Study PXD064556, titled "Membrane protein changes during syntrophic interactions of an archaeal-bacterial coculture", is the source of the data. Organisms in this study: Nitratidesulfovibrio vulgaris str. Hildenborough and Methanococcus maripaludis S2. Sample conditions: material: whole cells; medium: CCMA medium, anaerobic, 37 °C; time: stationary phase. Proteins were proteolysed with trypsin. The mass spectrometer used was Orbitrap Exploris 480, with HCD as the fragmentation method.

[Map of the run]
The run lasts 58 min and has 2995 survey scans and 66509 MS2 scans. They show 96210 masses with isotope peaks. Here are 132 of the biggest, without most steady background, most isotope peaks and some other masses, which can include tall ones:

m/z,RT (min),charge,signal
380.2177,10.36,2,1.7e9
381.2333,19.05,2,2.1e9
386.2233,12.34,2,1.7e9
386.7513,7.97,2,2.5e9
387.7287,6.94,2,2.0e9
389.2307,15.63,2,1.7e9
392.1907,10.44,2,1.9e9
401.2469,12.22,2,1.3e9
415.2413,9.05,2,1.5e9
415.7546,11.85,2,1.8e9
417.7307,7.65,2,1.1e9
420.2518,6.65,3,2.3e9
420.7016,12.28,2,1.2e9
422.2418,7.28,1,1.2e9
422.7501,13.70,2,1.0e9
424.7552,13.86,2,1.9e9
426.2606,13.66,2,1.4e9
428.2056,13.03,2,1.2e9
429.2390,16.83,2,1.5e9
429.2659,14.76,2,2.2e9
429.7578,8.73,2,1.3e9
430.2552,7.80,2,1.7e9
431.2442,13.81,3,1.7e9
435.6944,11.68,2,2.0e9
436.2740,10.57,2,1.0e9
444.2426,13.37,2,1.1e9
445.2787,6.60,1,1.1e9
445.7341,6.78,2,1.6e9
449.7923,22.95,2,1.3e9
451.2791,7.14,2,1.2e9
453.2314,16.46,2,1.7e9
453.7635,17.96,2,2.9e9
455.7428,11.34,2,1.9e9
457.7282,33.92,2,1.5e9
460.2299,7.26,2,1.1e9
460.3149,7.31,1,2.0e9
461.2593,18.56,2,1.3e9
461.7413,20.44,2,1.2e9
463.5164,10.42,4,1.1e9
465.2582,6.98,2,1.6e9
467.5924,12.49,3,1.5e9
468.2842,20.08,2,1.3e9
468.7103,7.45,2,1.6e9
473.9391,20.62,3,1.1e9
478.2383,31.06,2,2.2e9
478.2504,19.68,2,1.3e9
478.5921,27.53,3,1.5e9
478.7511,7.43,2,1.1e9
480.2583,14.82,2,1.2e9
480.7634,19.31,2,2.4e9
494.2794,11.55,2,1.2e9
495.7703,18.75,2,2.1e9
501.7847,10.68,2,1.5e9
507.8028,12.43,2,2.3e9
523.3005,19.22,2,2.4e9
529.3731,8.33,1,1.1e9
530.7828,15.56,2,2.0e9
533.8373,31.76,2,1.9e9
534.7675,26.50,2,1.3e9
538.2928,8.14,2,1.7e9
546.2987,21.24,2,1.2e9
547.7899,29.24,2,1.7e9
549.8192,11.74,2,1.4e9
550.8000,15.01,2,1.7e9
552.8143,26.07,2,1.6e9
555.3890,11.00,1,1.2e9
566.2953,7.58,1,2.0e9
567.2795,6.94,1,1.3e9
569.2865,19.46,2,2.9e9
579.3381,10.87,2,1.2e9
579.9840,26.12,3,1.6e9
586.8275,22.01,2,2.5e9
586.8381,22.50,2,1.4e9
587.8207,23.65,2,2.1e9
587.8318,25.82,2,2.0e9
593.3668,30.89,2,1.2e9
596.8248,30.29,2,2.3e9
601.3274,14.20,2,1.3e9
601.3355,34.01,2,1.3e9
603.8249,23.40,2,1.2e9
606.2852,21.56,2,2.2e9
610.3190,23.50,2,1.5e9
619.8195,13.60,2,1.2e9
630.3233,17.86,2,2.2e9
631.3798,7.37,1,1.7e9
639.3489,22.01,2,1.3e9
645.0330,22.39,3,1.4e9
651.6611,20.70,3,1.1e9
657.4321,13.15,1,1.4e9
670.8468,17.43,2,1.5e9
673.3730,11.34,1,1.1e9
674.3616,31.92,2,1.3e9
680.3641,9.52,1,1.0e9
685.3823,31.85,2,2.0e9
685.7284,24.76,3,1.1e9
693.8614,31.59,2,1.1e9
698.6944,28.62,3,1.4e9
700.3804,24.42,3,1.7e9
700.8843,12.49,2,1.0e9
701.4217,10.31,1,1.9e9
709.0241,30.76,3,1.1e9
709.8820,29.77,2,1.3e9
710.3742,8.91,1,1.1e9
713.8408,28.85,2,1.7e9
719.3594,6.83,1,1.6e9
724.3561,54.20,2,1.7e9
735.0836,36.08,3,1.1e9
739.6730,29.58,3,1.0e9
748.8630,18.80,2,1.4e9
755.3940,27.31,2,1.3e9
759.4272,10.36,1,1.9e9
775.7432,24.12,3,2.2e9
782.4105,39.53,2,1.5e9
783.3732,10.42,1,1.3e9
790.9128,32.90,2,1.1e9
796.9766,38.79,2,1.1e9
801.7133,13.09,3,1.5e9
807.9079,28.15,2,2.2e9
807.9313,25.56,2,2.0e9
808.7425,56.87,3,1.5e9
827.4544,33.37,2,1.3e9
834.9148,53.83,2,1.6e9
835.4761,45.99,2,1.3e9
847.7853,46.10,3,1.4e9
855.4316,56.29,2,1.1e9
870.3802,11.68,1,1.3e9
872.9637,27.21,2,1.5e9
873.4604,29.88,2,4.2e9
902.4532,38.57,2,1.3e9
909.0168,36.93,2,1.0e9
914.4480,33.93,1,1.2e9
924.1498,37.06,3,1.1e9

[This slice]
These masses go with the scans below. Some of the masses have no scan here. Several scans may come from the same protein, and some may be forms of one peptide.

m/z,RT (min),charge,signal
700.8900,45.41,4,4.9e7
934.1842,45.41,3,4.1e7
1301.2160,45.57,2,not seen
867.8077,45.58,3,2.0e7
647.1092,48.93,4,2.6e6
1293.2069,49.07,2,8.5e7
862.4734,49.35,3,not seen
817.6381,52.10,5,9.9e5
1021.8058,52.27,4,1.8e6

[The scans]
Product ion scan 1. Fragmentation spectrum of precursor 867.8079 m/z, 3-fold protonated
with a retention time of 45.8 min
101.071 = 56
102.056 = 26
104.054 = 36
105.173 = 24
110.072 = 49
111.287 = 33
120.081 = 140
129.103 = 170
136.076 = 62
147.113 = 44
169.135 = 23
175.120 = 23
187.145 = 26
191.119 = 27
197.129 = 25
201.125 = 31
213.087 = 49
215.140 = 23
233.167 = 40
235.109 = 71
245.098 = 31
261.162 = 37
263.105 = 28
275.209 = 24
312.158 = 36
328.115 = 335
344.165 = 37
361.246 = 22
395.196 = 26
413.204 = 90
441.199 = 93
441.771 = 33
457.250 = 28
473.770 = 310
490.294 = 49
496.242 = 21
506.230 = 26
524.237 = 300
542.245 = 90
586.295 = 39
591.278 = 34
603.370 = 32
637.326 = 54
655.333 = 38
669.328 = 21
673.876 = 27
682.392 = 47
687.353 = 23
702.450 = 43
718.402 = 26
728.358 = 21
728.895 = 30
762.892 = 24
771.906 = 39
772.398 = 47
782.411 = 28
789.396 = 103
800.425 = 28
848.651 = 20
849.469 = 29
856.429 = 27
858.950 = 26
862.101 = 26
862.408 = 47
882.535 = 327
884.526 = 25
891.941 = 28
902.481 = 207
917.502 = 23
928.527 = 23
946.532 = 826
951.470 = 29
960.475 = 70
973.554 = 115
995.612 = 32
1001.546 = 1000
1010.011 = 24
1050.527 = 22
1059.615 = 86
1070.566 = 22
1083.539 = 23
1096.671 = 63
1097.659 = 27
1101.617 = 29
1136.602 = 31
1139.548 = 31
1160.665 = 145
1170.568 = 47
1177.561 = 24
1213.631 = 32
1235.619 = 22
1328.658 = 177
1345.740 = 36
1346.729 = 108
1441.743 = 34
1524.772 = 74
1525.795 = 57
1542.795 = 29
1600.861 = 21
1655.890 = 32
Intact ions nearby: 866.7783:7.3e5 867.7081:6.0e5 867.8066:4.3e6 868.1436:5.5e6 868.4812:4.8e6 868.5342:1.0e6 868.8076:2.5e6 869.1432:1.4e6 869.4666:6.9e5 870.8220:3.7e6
Candidates: {"AFIERGDLVPDDITIPM(+15.99)VLETLK": "99%"}
From: Adenylate kinase (adk, Q72AR0, Nitratidesulfovibrio vulgaris)
Fragment assignments: y1 147.113 | y3 361.246 | y4 490.294 | y5 603.370 | y6 702.450 | y7 849.469 | y8 946.532 | y8++ 473.770 | y9 1059.615 | y10 1160.665 | y14 1600.861 | b7 789.396 | b7++ 395.196 | b8 902.481 | b9 1001.546 | b11 1213.631 | b12 1328.658 | b13 1441.743 | b14 1542.795 | b14++ 771.906 | b15 1655.890 | y1-H2O 129.103 | y8-CH4SO 882.535 | y8-H2O 928.527 | y8-CH4SO++ 441.771 | y10-CH4SO 1096.671 | b14-H2O 1524.772 | b14-H2O++ 762.892 | a2 191.119 | a9 973.554 | internal-VP-CO 169.135 | internal-IT-CO 187.145 | internal-VP 197.129 | internal-PD 213.087 | internal-IT 215.140 | internal-FI-CO 233.167 | internal-PM(+15.99) 245.098 | internal-FI 261.162 | internal-VPD 312.158 | internal-PDD 328.115 | internal-PM(+15.99)V 344.165 | internal-PDDI 441.199 | internal-IPM(+15.99)V 457.250 | internal-PDDIT 542.245 | internal-PM(+15.99)VLE 586.295 | internal-PDDITI 655.333 | imm(E) 102.056 | imm(M) 104.054 | imm(F) 120.081

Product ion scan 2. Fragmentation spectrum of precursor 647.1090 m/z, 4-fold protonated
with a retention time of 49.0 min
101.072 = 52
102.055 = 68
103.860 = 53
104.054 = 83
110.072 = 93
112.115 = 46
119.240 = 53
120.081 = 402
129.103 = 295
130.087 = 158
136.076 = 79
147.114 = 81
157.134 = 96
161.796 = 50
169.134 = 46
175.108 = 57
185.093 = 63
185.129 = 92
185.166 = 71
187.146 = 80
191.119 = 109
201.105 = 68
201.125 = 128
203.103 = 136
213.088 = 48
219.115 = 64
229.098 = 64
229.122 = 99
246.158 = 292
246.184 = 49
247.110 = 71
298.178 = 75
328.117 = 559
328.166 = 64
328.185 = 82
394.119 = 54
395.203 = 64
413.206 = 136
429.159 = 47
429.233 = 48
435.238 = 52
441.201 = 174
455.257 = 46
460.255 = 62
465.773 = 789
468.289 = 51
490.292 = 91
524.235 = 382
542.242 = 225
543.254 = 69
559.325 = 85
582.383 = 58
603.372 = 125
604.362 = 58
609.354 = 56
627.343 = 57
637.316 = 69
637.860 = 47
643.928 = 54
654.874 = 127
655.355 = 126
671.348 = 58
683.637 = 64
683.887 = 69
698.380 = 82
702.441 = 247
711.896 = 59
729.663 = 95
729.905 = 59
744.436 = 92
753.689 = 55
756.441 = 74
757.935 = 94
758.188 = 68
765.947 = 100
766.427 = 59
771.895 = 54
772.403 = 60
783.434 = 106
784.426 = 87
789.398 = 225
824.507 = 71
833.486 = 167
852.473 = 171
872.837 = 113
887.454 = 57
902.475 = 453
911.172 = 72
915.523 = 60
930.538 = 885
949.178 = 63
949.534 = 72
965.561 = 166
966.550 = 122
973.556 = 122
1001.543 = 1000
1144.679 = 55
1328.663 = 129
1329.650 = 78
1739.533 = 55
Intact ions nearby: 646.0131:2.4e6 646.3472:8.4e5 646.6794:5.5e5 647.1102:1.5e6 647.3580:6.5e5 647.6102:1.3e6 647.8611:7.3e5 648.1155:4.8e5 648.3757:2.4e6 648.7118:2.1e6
Against scan 1, the neutral mass is about 15.99 Da lighter. Shared peaks include that scan's b8, b9, b12, b14++, y1, y4, y5 and y6. Moved by the same mass, divided by the ion's charge: that scan's y7 to 833.486, y8 to 930.538, y8++ to 465.773, y10 to 1144.679.
Candidates: {"AFIERGDLVPDDITIPMVLETLK": "99%"}
From: Adenylate kinase (adk, Q72AR0, Nitratidesulfovibrio vulgaris)
Fragment assignments: y1 147.114 | y4 490.292 | y5 603.372 | y6 702.441 | y7 833.486 | y8 930.538 | y8++ 465.773 | y10 1144.679 | b2 219.115 | b7 789.398 | b7++ 395.203 | b8 902.475 | b9 1001.543 | b12 1328.663 | b14++ 771.895 | y1-H2O 129.103 | y1-NH3 130.087 | y14-NH3++ 784.426 | b2-H2O 201.105 | a2 191.119 | a9 973.556 | internal-PD-CO 185.093 | internal-PD 213.088 | internal-PDD 328.117 | internal-PDDI 441.201 | internal-PMVLET 671.348 | imm(E) 102.055 | imm(M) 104.054 | imm(F) 120.081 | b14++ iso1 772.403

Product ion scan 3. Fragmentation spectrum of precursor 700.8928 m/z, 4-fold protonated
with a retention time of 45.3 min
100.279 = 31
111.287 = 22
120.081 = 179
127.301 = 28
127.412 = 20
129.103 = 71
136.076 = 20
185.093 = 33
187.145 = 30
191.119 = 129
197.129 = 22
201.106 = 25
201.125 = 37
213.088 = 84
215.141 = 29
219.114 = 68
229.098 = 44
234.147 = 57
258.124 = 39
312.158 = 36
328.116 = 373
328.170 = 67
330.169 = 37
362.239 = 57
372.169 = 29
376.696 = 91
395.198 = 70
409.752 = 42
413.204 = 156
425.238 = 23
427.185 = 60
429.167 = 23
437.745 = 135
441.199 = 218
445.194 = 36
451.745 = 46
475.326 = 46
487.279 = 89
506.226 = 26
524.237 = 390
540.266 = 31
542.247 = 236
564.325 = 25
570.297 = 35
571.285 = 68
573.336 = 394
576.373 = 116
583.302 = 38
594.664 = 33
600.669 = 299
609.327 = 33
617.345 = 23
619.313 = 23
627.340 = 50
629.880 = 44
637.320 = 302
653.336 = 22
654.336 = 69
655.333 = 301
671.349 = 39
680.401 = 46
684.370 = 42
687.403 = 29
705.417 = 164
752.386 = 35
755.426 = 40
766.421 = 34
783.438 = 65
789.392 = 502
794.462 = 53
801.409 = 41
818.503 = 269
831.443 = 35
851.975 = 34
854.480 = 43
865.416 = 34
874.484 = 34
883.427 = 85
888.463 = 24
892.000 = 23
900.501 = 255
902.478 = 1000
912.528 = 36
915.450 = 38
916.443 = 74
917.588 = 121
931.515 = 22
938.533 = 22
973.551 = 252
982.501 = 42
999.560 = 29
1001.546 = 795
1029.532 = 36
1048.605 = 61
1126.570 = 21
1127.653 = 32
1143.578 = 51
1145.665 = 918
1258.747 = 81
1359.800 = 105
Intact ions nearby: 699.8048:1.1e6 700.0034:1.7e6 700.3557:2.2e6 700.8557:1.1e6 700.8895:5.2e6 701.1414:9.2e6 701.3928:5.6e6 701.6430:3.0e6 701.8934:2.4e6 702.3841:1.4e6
Compared with scan 2, the neutral mass is about 215.14 Da heavier. Shared peaks include that scan's b2, b7, b7++, b8 and b9. Moved by the same mass: that scan's y1 to 362.239 (y3 here), y4 to 705.417 (y6 here), y5 to 818.503 (y7 here), y7 to 1048.605 (y9 here), y8 to 1145.665 (y10 here).
Candidates: {"AFIERGDLVPDDITIPMVLETLKSK": "99%"}
From: Adenylate kinase (adk, Q72AR0, Nitratidesulfovibrio vulgaris)
Fragment assignments: y2 234.147 | y3 362.239 | y4 475.326 | y5 576.373 | y6 705.417 | y7 818.503 | y7++ 409.752 | y9 1048.605 | y10 1145.665 | y10++ 573.336 | y11 1258.747 | y11++ 629.880 | y12 1359.800 | y12++ 680.401 | y14++ 794.462 | y15++ 851.975 | y16++ 900.501 | y16+++ 600.669 | b2 219.114 | b5 617.345 | b7 789.392 | b7++ 395.198 | b8 902.478 | b8++ 451.745 | b9 1001.546 | y1-H2O 129.103 | y6-H2O 687.403 | y10-H2O 1127.653 | y10-H2O++ 564.325 | a2 191.119 | a8 874.484 | a9 973.551 | internal-PD-CO 185.093 | internal-IT-CO 187.145 | internal-VP 197.129 | internal-PD 213.088 | internal-IT 215.141 | internal-VPD 312.158 | internal-PDD 328.116 | internal-PMV 328.170 | internal-DIT 330.169 | internal-VPDD 427.185 | internal-PDDI 441.199 | internal-DDIT 445.194 | internal-PDDIT 542.247 | internal-PMVLE 570.297 | internal-PDDITI 655.333 | internal-PMVLET 671.349 | imm(F) 120.081
Looks chimeric with: AWNLNFAGGFFR (2+, m/z 700.35): b2 258.124 | b3 372.169 | y5 583.302 | y6 654.336 | y7 801.409 | y8 915.450

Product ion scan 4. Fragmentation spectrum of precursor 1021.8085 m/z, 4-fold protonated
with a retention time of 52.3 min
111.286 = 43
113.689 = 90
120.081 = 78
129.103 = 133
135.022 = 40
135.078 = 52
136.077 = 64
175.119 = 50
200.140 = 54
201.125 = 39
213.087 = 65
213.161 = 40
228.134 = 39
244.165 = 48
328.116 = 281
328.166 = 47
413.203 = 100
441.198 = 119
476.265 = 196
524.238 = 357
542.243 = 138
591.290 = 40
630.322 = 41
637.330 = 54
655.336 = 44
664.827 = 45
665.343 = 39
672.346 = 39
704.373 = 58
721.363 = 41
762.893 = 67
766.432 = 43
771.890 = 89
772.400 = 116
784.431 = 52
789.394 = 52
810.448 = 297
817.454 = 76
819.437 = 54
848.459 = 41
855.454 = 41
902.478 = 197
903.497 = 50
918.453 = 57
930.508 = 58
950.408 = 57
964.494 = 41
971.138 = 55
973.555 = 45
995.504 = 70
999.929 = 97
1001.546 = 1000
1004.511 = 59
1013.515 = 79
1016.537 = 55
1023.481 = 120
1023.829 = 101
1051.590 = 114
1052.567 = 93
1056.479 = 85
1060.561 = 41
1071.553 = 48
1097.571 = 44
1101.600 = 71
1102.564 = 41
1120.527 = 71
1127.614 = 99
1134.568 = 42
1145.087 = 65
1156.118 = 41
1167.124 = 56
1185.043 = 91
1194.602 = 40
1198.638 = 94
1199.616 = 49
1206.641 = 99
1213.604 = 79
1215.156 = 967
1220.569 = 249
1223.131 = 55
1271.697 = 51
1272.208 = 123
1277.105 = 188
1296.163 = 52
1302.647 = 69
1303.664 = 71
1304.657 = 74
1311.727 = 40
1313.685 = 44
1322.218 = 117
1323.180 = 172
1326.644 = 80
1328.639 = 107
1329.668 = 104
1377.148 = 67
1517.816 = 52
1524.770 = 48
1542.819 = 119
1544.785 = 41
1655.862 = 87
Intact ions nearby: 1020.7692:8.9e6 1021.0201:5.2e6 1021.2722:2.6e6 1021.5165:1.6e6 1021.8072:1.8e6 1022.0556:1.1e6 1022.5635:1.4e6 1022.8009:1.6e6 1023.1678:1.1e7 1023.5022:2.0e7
Relative to scan 3, the neutral mass is about 1283.66 Da heavier. The peaks in common include scan 3's b7, b8 and b9. Moved by the same mass, divided by the ion's charge: scan 3's y2 to 1517.816 (y14 here), y7++ to 1051.590 (y19++ here), y10++ to 1215.156 (y22++ here), y11++ to 1271.697 (y23++ here), y12++ to 1322.218 (y24++ here).
Candidates: {"AFIERGDLVPDDITIPMVLETLKSKGANGWLLDGFPR": "90%"}
From: Adenylate kinase (adk, Q72AR0, Nitratidesulfovibrio vulgaris)
Fragment assignments: y1 175.119 | y4 476.265 | y5 591.290 | y6 704.373 | y7 817.454 | y9 1060.561 | y12 1302.647 | y14 1517.816 | y17++ 930.508 | y19++ 1051.590 | y22++ 1215.156 | y22+++ 810.448 | y23++ 1271.697 | y24++ 1322.218 | b7 789.394 | b8 902.478 | b9 1001.546 | b11 1213.604 | b12 1328.639 | b12++ 664.827 | b13++ 721.363 | b14++ 771.890 | b15 1655.862 | b31+++ 1127.614 | y22-NH3++ 1206.641 | y24-NH3++ 1313.685 | b14-H2O 1524.770 | b14-H2O++ 762.893 | b15-H2O++ 819.437 | internal-PD 213.087 | internal-LV 213.161 | internal-PDD 328.116 | internal-PDDI 441.198 | internal-PDDIT 542.243 | imm(F) 120.081 | y23++ iso1 1272.208

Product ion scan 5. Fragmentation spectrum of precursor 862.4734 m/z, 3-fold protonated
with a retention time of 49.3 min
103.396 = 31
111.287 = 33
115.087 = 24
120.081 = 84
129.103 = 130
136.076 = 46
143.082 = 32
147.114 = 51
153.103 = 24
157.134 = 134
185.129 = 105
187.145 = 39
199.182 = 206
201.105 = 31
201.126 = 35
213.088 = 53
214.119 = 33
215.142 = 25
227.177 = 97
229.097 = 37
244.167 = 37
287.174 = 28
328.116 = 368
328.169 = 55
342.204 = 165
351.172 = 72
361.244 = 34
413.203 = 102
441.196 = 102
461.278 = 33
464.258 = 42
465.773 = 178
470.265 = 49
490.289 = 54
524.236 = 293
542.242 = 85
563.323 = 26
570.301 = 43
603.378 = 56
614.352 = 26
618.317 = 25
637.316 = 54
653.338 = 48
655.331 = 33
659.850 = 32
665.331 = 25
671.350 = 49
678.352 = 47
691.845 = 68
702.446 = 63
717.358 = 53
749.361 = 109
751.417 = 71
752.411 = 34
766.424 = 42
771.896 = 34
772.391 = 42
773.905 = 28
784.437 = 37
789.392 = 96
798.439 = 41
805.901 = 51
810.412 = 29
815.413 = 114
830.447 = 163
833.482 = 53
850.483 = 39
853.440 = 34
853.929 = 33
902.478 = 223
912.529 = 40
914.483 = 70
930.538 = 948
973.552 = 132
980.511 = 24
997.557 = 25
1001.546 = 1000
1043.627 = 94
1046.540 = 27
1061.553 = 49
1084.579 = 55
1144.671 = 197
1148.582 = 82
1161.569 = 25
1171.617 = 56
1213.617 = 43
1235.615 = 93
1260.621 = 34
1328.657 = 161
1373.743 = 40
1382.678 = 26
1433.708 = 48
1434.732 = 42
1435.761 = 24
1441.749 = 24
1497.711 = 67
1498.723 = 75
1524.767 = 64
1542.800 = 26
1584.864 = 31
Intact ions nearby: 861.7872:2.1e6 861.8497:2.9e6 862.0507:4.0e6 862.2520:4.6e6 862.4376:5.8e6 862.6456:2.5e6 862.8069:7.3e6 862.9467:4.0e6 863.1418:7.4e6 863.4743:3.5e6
The same neutral mass as scan 2, in a different charge state and at about the same time. The peaks in common include that scan's y1, y4, y5, y6, y7, y8, y8++ and y10.
Candidates: {"AFIERGDLVPDDITIPMVLETLK": "98%"}
From: Adenylate kinase (adk, Q72AR0, Nitratidesulfovibrio vulgaris)
Fragment assignments: y1 147.114 | y3 361.244 | y4 490.289 | y5 603.378 | y6 702.446 | y7 833.482 | y8 930.538 | y8++ 465.773 | y9 1043.627 | y10 1144.671 | y14 1584.864 | b7 789.392 | b8 902.478 | b9 1001.546 | b11 1213.617 | b12 1328.657 | b13 1441.749 | b14 1542.800 | b14++ 771.896 | y1-H2O 129.103 | y8-H2O 912.529 | b2-H2O 201.105 | b14-H2O 1524.767 | a9 973.552 | internal-IT-CO 187.145 | internal-PD 213.088 | internal-IT 215.142 | internal-PDD 328.116 | internal-PMV 328.169 | internal-PMVLE 570.301 | internal-PDDITI 655.331 | internal-PMVLET 671.350 | imm(F) 120.081 | b14++ iso1 772.391
Looks chimeric with: IIDFSSFVHDVLGM(+15.99)K (2+, m/z 862.45): b2 227.177 | b3 342.204 | y3 351.172 | y4 464.258 | y5 563.323 | y6 678.352 | b7 810.412 | y7 815.413 | y8 914.483 | b9 1046.540 | y9 1061.553 | y10 1148.582 | b10 1161.569 | y11 1235.615 | y12 1382.678 | y13 1497.711

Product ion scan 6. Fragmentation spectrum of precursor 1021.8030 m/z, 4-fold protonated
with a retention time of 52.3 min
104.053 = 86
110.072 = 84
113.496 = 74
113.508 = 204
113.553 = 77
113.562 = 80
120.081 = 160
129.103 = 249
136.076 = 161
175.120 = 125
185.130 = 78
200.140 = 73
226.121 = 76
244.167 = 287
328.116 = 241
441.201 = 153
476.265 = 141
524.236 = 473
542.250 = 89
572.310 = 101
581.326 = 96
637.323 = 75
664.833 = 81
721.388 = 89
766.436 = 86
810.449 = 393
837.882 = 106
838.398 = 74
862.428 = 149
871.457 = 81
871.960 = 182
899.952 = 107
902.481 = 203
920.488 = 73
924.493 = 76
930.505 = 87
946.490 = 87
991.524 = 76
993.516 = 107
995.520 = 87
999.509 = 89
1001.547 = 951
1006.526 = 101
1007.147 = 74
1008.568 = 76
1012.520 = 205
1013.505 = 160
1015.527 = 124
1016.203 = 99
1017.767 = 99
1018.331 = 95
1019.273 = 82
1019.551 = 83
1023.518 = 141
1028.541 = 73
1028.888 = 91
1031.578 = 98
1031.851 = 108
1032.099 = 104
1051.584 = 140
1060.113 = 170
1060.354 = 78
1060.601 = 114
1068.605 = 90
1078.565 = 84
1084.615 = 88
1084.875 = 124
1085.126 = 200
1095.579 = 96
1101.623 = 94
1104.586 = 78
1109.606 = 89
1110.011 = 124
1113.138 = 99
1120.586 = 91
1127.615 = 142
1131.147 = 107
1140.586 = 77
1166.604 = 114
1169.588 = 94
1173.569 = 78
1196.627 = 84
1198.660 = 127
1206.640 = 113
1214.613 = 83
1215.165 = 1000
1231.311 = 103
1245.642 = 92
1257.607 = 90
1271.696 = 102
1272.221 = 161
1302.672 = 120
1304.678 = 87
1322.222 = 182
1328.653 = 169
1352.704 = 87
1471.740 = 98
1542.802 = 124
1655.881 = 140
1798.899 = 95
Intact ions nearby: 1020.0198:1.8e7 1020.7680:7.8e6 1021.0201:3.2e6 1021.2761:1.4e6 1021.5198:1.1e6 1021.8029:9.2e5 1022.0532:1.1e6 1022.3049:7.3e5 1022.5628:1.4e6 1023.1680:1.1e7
Same precursor as scan 4 and at about the same time. The peaks in common include scan 4's y4, y12, y17++, y19++, y22++, y22+++, y23++ and y24++.
Candidates: {"AFIERGDLVPDDITIPMVLETLKSKGANGWLLDGFPR": "90%"}
From: Adenylate kinase (adk, Q72AR0, Nitratidesulfovibrio vulgaris)
Fragment assignments: y1 175.120 | y4 476.265 | y11 1245.642 | y12 1302.672 | y17++ 930.505 | y19++ 1051.584 | y22++ 1215.165 | y22+++ 810.449 | y23++ 1271.696 | y24++ 1322.222 | y28+++ 1028.541 | b8 902.481 | b9 1001.547 | b12 1328.653 | b12++ 664.833 | b13++ 721.388 | b14 1542.802 | b15 1655.881 | b31+++ 1127.615 | y22-NH3++ 1206.640 | b11-NH3 1196.627 | b20-NH3++ 1104.586 | internal-PDD 328.116 | internal-PDDI 441.201 | internal-PDDIT 542.250 | imm(M) 104.053 | imm(F) 120.081

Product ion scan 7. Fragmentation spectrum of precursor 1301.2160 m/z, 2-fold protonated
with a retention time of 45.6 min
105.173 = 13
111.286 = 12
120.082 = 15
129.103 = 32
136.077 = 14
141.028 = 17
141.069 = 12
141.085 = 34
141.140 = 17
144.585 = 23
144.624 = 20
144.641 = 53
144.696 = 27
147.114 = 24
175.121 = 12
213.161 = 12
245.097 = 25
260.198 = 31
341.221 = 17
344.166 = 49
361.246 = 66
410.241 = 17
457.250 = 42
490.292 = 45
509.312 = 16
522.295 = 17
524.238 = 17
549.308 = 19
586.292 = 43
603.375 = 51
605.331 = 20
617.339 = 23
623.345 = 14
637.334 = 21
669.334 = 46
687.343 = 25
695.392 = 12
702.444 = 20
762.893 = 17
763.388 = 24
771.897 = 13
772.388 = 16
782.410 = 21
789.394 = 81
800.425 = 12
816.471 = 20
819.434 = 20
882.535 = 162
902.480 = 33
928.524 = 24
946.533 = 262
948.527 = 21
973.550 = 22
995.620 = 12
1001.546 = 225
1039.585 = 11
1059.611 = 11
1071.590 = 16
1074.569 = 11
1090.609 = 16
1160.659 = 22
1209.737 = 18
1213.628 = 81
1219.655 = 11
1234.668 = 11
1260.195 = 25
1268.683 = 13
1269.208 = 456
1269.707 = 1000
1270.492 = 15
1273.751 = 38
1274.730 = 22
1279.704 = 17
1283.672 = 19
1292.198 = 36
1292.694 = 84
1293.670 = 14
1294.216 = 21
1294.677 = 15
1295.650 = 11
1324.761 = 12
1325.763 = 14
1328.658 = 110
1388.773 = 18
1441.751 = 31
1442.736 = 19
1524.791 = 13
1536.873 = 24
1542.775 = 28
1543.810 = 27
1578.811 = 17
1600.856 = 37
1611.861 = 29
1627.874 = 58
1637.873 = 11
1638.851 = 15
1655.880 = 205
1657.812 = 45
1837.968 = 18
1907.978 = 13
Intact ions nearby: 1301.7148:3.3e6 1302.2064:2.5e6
Same neutral mass as scan 1, at another charge and at about the same time. Recurring here: scan 1's y3, y4, y5, y6, y8, y9, y10 and y14.
Candidates: {"AFIERGDLVPDDITIPM(+15.99)VLETLK": "90%"}
From: Adenylate kinase (adk, Q72AR0, Nitratidesulfovibrio vulgaris)
Fragment assignments: y1 147.114 | y2 260.198 | y3 361.246 | y4 490.292 | y5 603.375 | y6 702.444 | y8 946.533 | y9 1059.611 | y10 1160.659 | y11 1273.751 | y12 1388.773 | y14 1600.856 | b5 617.339 | b7 789.394 | b8 902.480 | b9 1001.546 | b11 1213.628 | b12 1328.658 | b13 1441.751 | b14 1542.775 | b14++ 771.897 | b15 1655.880 | y1-H2O 129.103 | y8-CH4SO 882.535 | y8-H2O 928.524 | y9-CH4SO 995.620 | b14-H2O 1524.791 | b14-H2O++ 762.893 | b14-NH3++ 763.388 | b15-H2O 1637.873 | b15-NH3 1638.851 | b15-H2O++ 819.434 | a9 973.550 | a15 1627.874 | parent-CH4SO++ 1269.208 | parent-H2O++ 1292.198 | parent-NH3++ 1292.694 | internal-PM(+15.99)V 344.166 | internal-IPM(+15.99)V 457.250 | internal-PM(+15.99)VLE 586.292 | internal-PM(+15.99)VLET 687.343 | imm(F) 120.082 | parent-CH4SO++ iso1 1269.707

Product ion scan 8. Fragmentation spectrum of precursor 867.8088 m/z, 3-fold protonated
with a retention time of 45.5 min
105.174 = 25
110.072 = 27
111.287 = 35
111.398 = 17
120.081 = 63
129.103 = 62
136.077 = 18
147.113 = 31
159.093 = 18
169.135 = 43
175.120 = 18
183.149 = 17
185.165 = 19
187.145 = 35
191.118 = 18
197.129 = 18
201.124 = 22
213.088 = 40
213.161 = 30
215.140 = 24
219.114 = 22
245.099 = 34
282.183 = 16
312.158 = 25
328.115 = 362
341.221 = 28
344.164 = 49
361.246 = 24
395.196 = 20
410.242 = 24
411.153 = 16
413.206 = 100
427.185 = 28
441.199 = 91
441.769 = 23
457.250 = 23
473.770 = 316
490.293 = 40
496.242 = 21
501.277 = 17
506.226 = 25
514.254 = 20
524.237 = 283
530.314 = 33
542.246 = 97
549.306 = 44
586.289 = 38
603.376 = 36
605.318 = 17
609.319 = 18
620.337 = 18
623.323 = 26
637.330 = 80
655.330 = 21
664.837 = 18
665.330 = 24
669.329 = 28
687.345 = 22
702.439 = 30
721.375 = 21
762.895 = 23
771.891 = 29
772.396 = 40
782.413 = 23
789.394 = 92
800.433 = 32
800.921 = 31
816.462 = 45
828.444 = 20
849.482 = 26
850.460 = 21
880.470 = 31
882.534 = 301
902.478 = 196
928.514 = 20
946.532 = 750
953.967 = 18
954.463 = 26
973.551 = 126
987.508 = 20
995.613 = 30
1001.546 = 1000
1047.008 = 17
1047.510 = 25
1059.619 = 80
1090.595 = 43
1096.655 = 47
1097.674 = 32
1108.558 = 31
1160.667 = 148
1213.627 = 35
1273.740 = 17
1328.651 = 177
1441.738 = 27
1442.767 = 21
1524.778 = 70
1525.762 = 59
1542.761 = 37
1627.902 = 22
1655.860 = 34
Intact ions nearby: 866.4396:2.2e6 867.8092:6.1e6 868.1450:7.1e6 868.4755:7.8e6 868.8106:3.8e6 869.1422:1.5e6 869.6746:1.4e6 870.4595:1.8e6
The same precursor as scan 1 and at about the same time. Shared peaks include that scan's y4, y5, y6, y7, y8, y8++, y9 and y10.
Candidates: {"AFIERGDLVPDDITIPM(+15.99)VLETLK": "99%"}
From: Adenylate kinase (adk, Q72AR0, Nitratidesulfovibrio vulgaris)
Fragment assignments: y1 147.113 | y3 361.246 | y4 490.293 | y5 603.376 | y6 702.439 | y7 849.482 | y8 946.532 | y8++ 473.770 | y9 1059.619 | y9++ 530.314 | y10 1160.667 | y11 1273.740 | y14++ 800.921 | y15++ 850.460 | b2 219.114 | b7 789.394 | b7++ 395.196 | b8 902.478 | b9 1001.546 | b9++ 501.277 | b11 1213.627 | b12 1328.651 | b12++ 664.837 | b13 1441.738 | b13++ 721.375 | b14 1542.761 | b14++ 771.891 | b15 1655.860 | b15++ 828.444 | y1-H2O 129.103 | y8-CH4SO 882.534 | y8-H2O 928.514 | y8-CH4SO++ 441.769 | y9-CH4SO 995.613 | b14-H2O 1524.778 | b14-NH3 1525.762 | b14-H2O++ 762.895 | a2 191.118 | a9 973.551 | internal-VP-CO 169.135 | internal-LV-CO 185.165 | internal-IT-CO 187.145 | internal-VP 197.129 | internal-PD 213.088 | internal-LV 213.161 | internal-IT 215.140 | internal-PM(+15.99) 245.099 | internal-VPD 312.158 | internal-PDD 328.115 | internal-PM(+15.99)V 344.164 | internal-VPDD 427.185 | internal-PDDI 441.199 | internal-IPM(+15.99)V 457.250 | internal-PDDIT 542.246 | internal-PM(+15.99)VLE 586.289 | internal-PDDITI 655.330 | internal-PM(+15.99)VLET 687.345 | imm(F) 120.081 | b14++ iso1 772.396

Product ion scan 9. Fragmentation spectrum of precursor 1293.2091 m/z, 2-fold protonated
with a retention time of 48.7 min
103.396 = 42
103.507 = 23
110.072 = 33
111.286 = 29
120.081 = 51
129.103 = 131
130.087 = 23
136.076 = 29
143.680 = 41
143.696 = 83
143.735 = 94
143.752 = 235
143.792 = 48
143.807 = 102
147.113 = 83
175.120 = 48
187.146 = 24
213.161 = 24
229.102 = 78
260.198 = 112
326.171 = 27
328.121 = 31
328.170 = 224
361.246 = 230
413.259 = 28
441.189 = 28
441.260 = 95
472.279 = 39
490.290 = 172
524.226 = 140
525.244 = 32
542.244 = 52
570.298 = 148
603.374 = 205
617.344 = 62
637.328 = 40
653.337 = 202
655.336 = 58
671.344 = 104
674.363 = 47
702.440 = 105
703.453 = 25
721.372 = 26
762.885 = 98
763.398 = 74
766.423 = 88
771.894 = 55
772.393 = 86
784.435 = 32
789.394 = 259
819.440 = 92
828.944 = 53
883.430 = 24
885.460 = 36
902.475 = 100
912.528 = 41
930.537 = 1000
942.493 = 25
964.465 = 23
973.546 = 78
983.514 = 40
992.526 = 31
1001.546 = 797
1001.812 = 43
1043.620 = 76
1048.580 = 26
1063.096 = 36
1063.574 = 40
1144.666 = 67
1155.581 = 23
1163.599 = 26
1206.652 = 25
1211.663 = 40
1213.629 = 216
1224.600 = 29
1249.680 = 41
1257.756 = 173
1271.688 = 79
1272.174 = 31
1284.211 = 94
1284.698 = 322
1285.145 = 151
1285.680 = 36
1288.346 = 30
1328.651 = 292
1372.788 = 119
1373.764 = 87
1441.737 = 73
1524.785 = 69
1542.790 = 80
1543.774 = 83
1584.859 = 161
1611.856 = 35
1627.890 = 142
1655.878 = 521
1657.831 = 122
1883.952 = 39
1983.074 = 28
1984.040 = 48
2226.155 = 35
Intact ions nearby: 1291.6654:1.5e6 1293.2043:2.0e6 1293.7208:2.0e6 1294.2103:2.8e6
Same neutral mass as scan 2, at another charge and at about the same time. Recurring here: scan 2's b12, b14++, y1, y4, y5, y6, y8 and y10.
Candidates: {"AFIERGDLVPDDITIPMVLETLK": "99%"}
From: Adenylate kinase (adk, Q72AR0, Nitratidesulfovibrio vulgaris)
Fragment assignments: y1 147.113 | y2 260.198 | y3 361.246 | y4 490.290 | y5 603.374 | y6 702.440 | y8 930.537 | y9 1043.620 | y10 1144.666 | y11 1257.756 | y12 1372.788 | y14 1584.859 | y19++ 1063.096 | b5 617.344 | b6 674.363 | b7 789.394 | b8 902.475 | b9 1001.546 | b11 1213.629 | b12 1328.651 | b13 1441.737 | b13++ 721.372 | b14 1542.790 | b14++ 771.894 | b15 1655.878 | b17 1883.952 | b17++ 942.493 | b21++ 1163.599 | y1-H2O 129.103 | y1-NH3 130.087 | y4-H2O 472.279 | y8-H2O 912.528 | b8-NH3 885.460 | b14-H2O 1524.785 | b14-H2O++ 762.885 | b15-H2O++ 819.440 | a9 973.546 | parent-H2O++ 1284.211 | parent-NH3++ 1284.698 | internal-LV 213.161 | internal-PM 229.102 | internal-PMV 328.170 | internal-PDDIT 542.244 | internal-PMVLE 570.298 | internal-PDDITI 655.336 | internal-PMVLET 671.344 | imm(F) 120.081 | b14++ iso1 772.393

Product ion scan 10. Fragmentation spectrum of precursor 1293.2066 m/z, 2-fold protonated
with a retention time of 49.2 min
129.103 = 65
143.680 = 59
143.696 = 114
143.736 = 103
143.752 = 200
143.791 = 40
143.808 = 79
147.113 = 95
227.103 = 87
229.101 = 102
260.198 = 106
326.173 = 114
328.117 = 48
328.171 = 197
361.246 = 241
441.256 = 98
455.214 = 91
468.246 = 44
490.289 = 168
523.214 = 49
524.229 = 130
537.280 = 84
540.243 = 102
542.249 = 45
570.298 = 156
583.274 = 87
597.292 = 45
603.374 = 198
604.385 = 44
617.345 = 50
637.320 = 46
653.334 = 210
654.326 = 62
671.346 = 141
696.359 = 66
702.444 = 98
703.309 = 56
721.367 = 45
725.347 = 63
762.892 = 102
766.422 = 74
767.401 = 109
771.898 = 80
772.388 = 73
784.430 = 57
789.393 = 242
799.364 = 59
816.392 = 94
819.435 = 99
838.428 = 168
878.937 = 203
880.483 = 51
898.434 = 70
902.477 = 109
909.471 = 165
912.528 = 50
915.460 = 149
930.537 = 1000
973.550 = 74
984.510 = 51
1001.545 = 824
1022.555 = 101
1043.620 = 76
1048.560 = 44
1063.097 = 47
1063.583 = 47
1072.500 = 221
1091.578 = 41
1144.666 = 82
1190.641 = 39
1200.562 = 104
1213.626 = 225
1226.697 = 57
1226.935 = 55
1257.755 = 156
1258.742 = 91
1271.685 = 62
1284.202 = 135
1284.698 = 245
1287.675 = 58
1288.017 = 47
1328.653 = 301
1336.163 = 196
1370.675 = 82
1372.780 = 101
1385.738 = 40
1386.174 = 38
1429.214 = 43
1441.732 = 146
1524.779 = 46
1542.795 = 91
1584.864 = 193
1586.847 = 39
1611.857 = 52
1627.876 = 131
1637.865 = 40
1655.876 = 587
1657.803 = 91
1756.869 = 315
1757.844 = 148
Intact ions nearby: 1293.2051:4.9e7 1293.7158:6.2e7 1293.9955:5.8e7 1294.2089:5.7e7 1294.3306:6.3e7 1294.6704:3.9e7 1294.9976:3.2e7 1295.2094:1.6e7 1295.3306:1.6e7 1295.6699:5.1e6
Same neutral mass as scan 5, in a different charge state and at about the same time. Recurring here: that scan's y3, y4, y5, y6, y8, y9, y10 and y14.
Candidates: {"AFIERGDLVPDDITIPMVLETLK": "99%"}
From: Adenylate kinase (adk, Q72AR0, Nitratidesulfovibrio vulgaris)
Fragment assignments: y1 147.113 | y2 260.198 | y3 361.246 | y4 490.289 | y5 603.374 | y6 702.444 | y8 930.537 | y9 1043.620 | y10 1144.666 | y11 1257.755 | y12 1372.780 | y14 1584.864 | y19++ 1063.097 | b5 617.345 | b7 789.393 | b8 902.477 | b9 1001.545 | b11 1213.626 | b12 1328.653 | b13 1441.732 | b13++ 721.367 | b14 1542.795 | b14++ 771.898 | b15 1655.876 | b19++ 1048.560 | y1-H2O 129.103 | y8-H2O 912.528 | b9-NH3 984.510 | b14-H2O 1524.779 | b14-H2O++ 762.892 | b15-H2O 1637.865 | b15-H2O++ 819.435 | a9 973.550 | a15 1627.876 | parent-H2O++ 1284.202 | parent-NH3++ 1284.698 | internal-PM 229.101 | internal-PDD 328.117 | internal-PMV 328.171 | internal-IPMV 441.256 | internal-PDDIT 542.249 | internal-PMVLE 570.298 | internal-PMVLET 671.346
Looks chimeric with: AAPEVEQLALSVPDNGGVYLVPAFAGLGAPHWDQYAR (3+, m/z 1293.66): b5 468.246 | y4 537.280 | b6 597.292 | b7 725.347 | b8 838.428 | b9 909.471 | b10 1022.555 | y8 1072.500 | y10 1200.562 | y12 1370.675 | y16 1756.869

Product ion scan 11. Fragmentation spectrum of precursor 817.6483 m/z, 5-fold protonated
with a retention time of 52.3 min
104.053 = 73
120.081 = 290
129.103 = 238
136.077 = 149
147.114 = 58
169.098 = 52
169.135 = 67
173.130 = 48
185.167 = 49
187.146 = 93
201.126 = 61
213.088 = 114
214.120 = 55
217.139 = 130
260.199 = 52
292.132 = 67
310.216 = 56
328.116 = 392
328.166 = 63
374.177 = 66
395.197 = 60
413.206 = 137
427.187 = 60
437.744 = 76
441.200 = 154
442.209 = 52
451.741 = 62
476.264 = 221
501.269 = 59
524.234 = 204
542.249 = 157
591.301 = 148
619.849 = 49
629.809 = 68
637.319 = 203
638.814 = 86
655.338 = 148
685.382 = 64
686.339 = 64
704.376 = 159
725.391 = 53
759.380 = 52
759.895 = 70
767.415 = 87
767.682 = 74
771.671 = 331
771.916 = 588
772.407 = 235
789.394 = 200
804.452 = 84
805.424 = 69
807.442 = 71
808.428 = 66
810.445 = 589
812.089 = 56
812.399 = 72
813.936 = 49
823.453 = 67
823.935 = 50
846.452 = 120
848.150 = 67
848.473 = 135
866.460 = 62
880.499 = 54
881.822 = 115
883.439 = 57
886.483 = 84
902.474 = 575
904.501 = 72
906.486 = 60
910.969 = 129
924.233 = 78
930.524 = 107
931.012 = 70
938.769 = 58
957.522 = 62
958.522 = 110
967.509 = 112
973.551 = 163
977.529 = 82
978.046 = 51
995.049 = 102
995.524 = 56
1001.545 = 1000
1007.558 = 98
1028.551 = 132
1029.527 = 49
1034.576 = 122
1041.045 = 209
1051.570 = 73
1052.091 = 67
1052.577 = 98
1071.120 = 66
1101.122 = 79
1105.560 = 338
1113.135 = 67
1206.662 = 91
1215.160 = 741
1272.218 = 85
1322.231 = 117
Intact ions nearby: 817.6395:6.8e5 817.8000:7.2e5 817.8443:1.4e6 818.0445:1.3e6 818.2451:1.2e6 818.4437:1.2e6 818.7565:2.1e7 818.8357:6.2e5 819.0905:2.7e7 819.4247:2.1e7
Same neutral mass as scan 4, at another charge and at about the same time. Recurring here: that scan's y4, y5, y6, y17++, y19++, y22++, y22+++ and y24++.
Candidates: {"AFIERGDLVPDDITIPMVLETLKSKGANGWLLDGFPR": "90%"}
From: Adenylate kinase (adk, Q72AR0, Nitratidesulfovibrio vulgaris)
Fragment assignments: y4 476.264 | y5 591.301 | y6 704.376 | y15++ 823.453 | y17++ 930.524 | y18++ 995.049 | y19++ 1051.570 | y20++ 1101.122 | y22++ 1215.160 | y22+++ 810.445 | y23+++ 848.150 | y24++ 1322.231 | y24+++ 881.822 | y28+++ 1028.551 | b7 789.394 | b7++ 395.197 | b8 902.474 | b8++ 451.741 | b9 1001.545 | b9++ 501.269 | y22-NH3++ 1206.662 | a9 973.551 | internal-LVP 310.216 | internal-PDD 328.116 | internal-VPDD 427.187 | internal-PDDI 441.200 | internal-PDDIT 542.249 | internal-PDDITI 655.338 | imm(M) 104.053 | imm(F) 120.081

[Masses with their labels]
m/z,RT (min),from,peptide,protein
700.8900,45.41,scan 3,AFIERGDLVPDDITIPMVLETLKSK,adk
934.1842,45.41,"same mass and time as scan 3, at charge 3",AFIERGDLVPDDITIPMVLETLKSK,adk
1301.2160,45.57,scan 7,AFIERGDLVPDDITIPM(+15.99)VLETLK,adk
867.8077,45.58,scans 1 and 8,AFIERGDLVPDDITIPM(+15.99)VLETLK,adk
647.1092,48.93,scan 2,AFIERGDLVPDDITIPMVLETLK,adk
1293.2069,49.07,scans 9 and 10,AFIERGDLVPDDITIPMVLETLK,adk
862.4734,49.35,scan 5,AFIERGDLVPDDITIPMVLETLK,adk
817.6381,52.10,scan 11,AFIERGDLVPDDITIPMVLETLKSKGANGWLLDGFPR,adk
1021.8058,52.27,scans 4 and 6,AFIERGDLVPDDITIPMVLETLKSKGANGWLLDGFPR,adk

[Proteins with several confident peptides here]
- Scans 1, 2, 3, 4, 5, 6, 7, 8, 9, 10 and 11: 3 peptides of Adenylate kinase (adk, Q72AR0, Nitratidesulfovibrio vulgaris). These scans cover residues 51-87 of its 223 residues.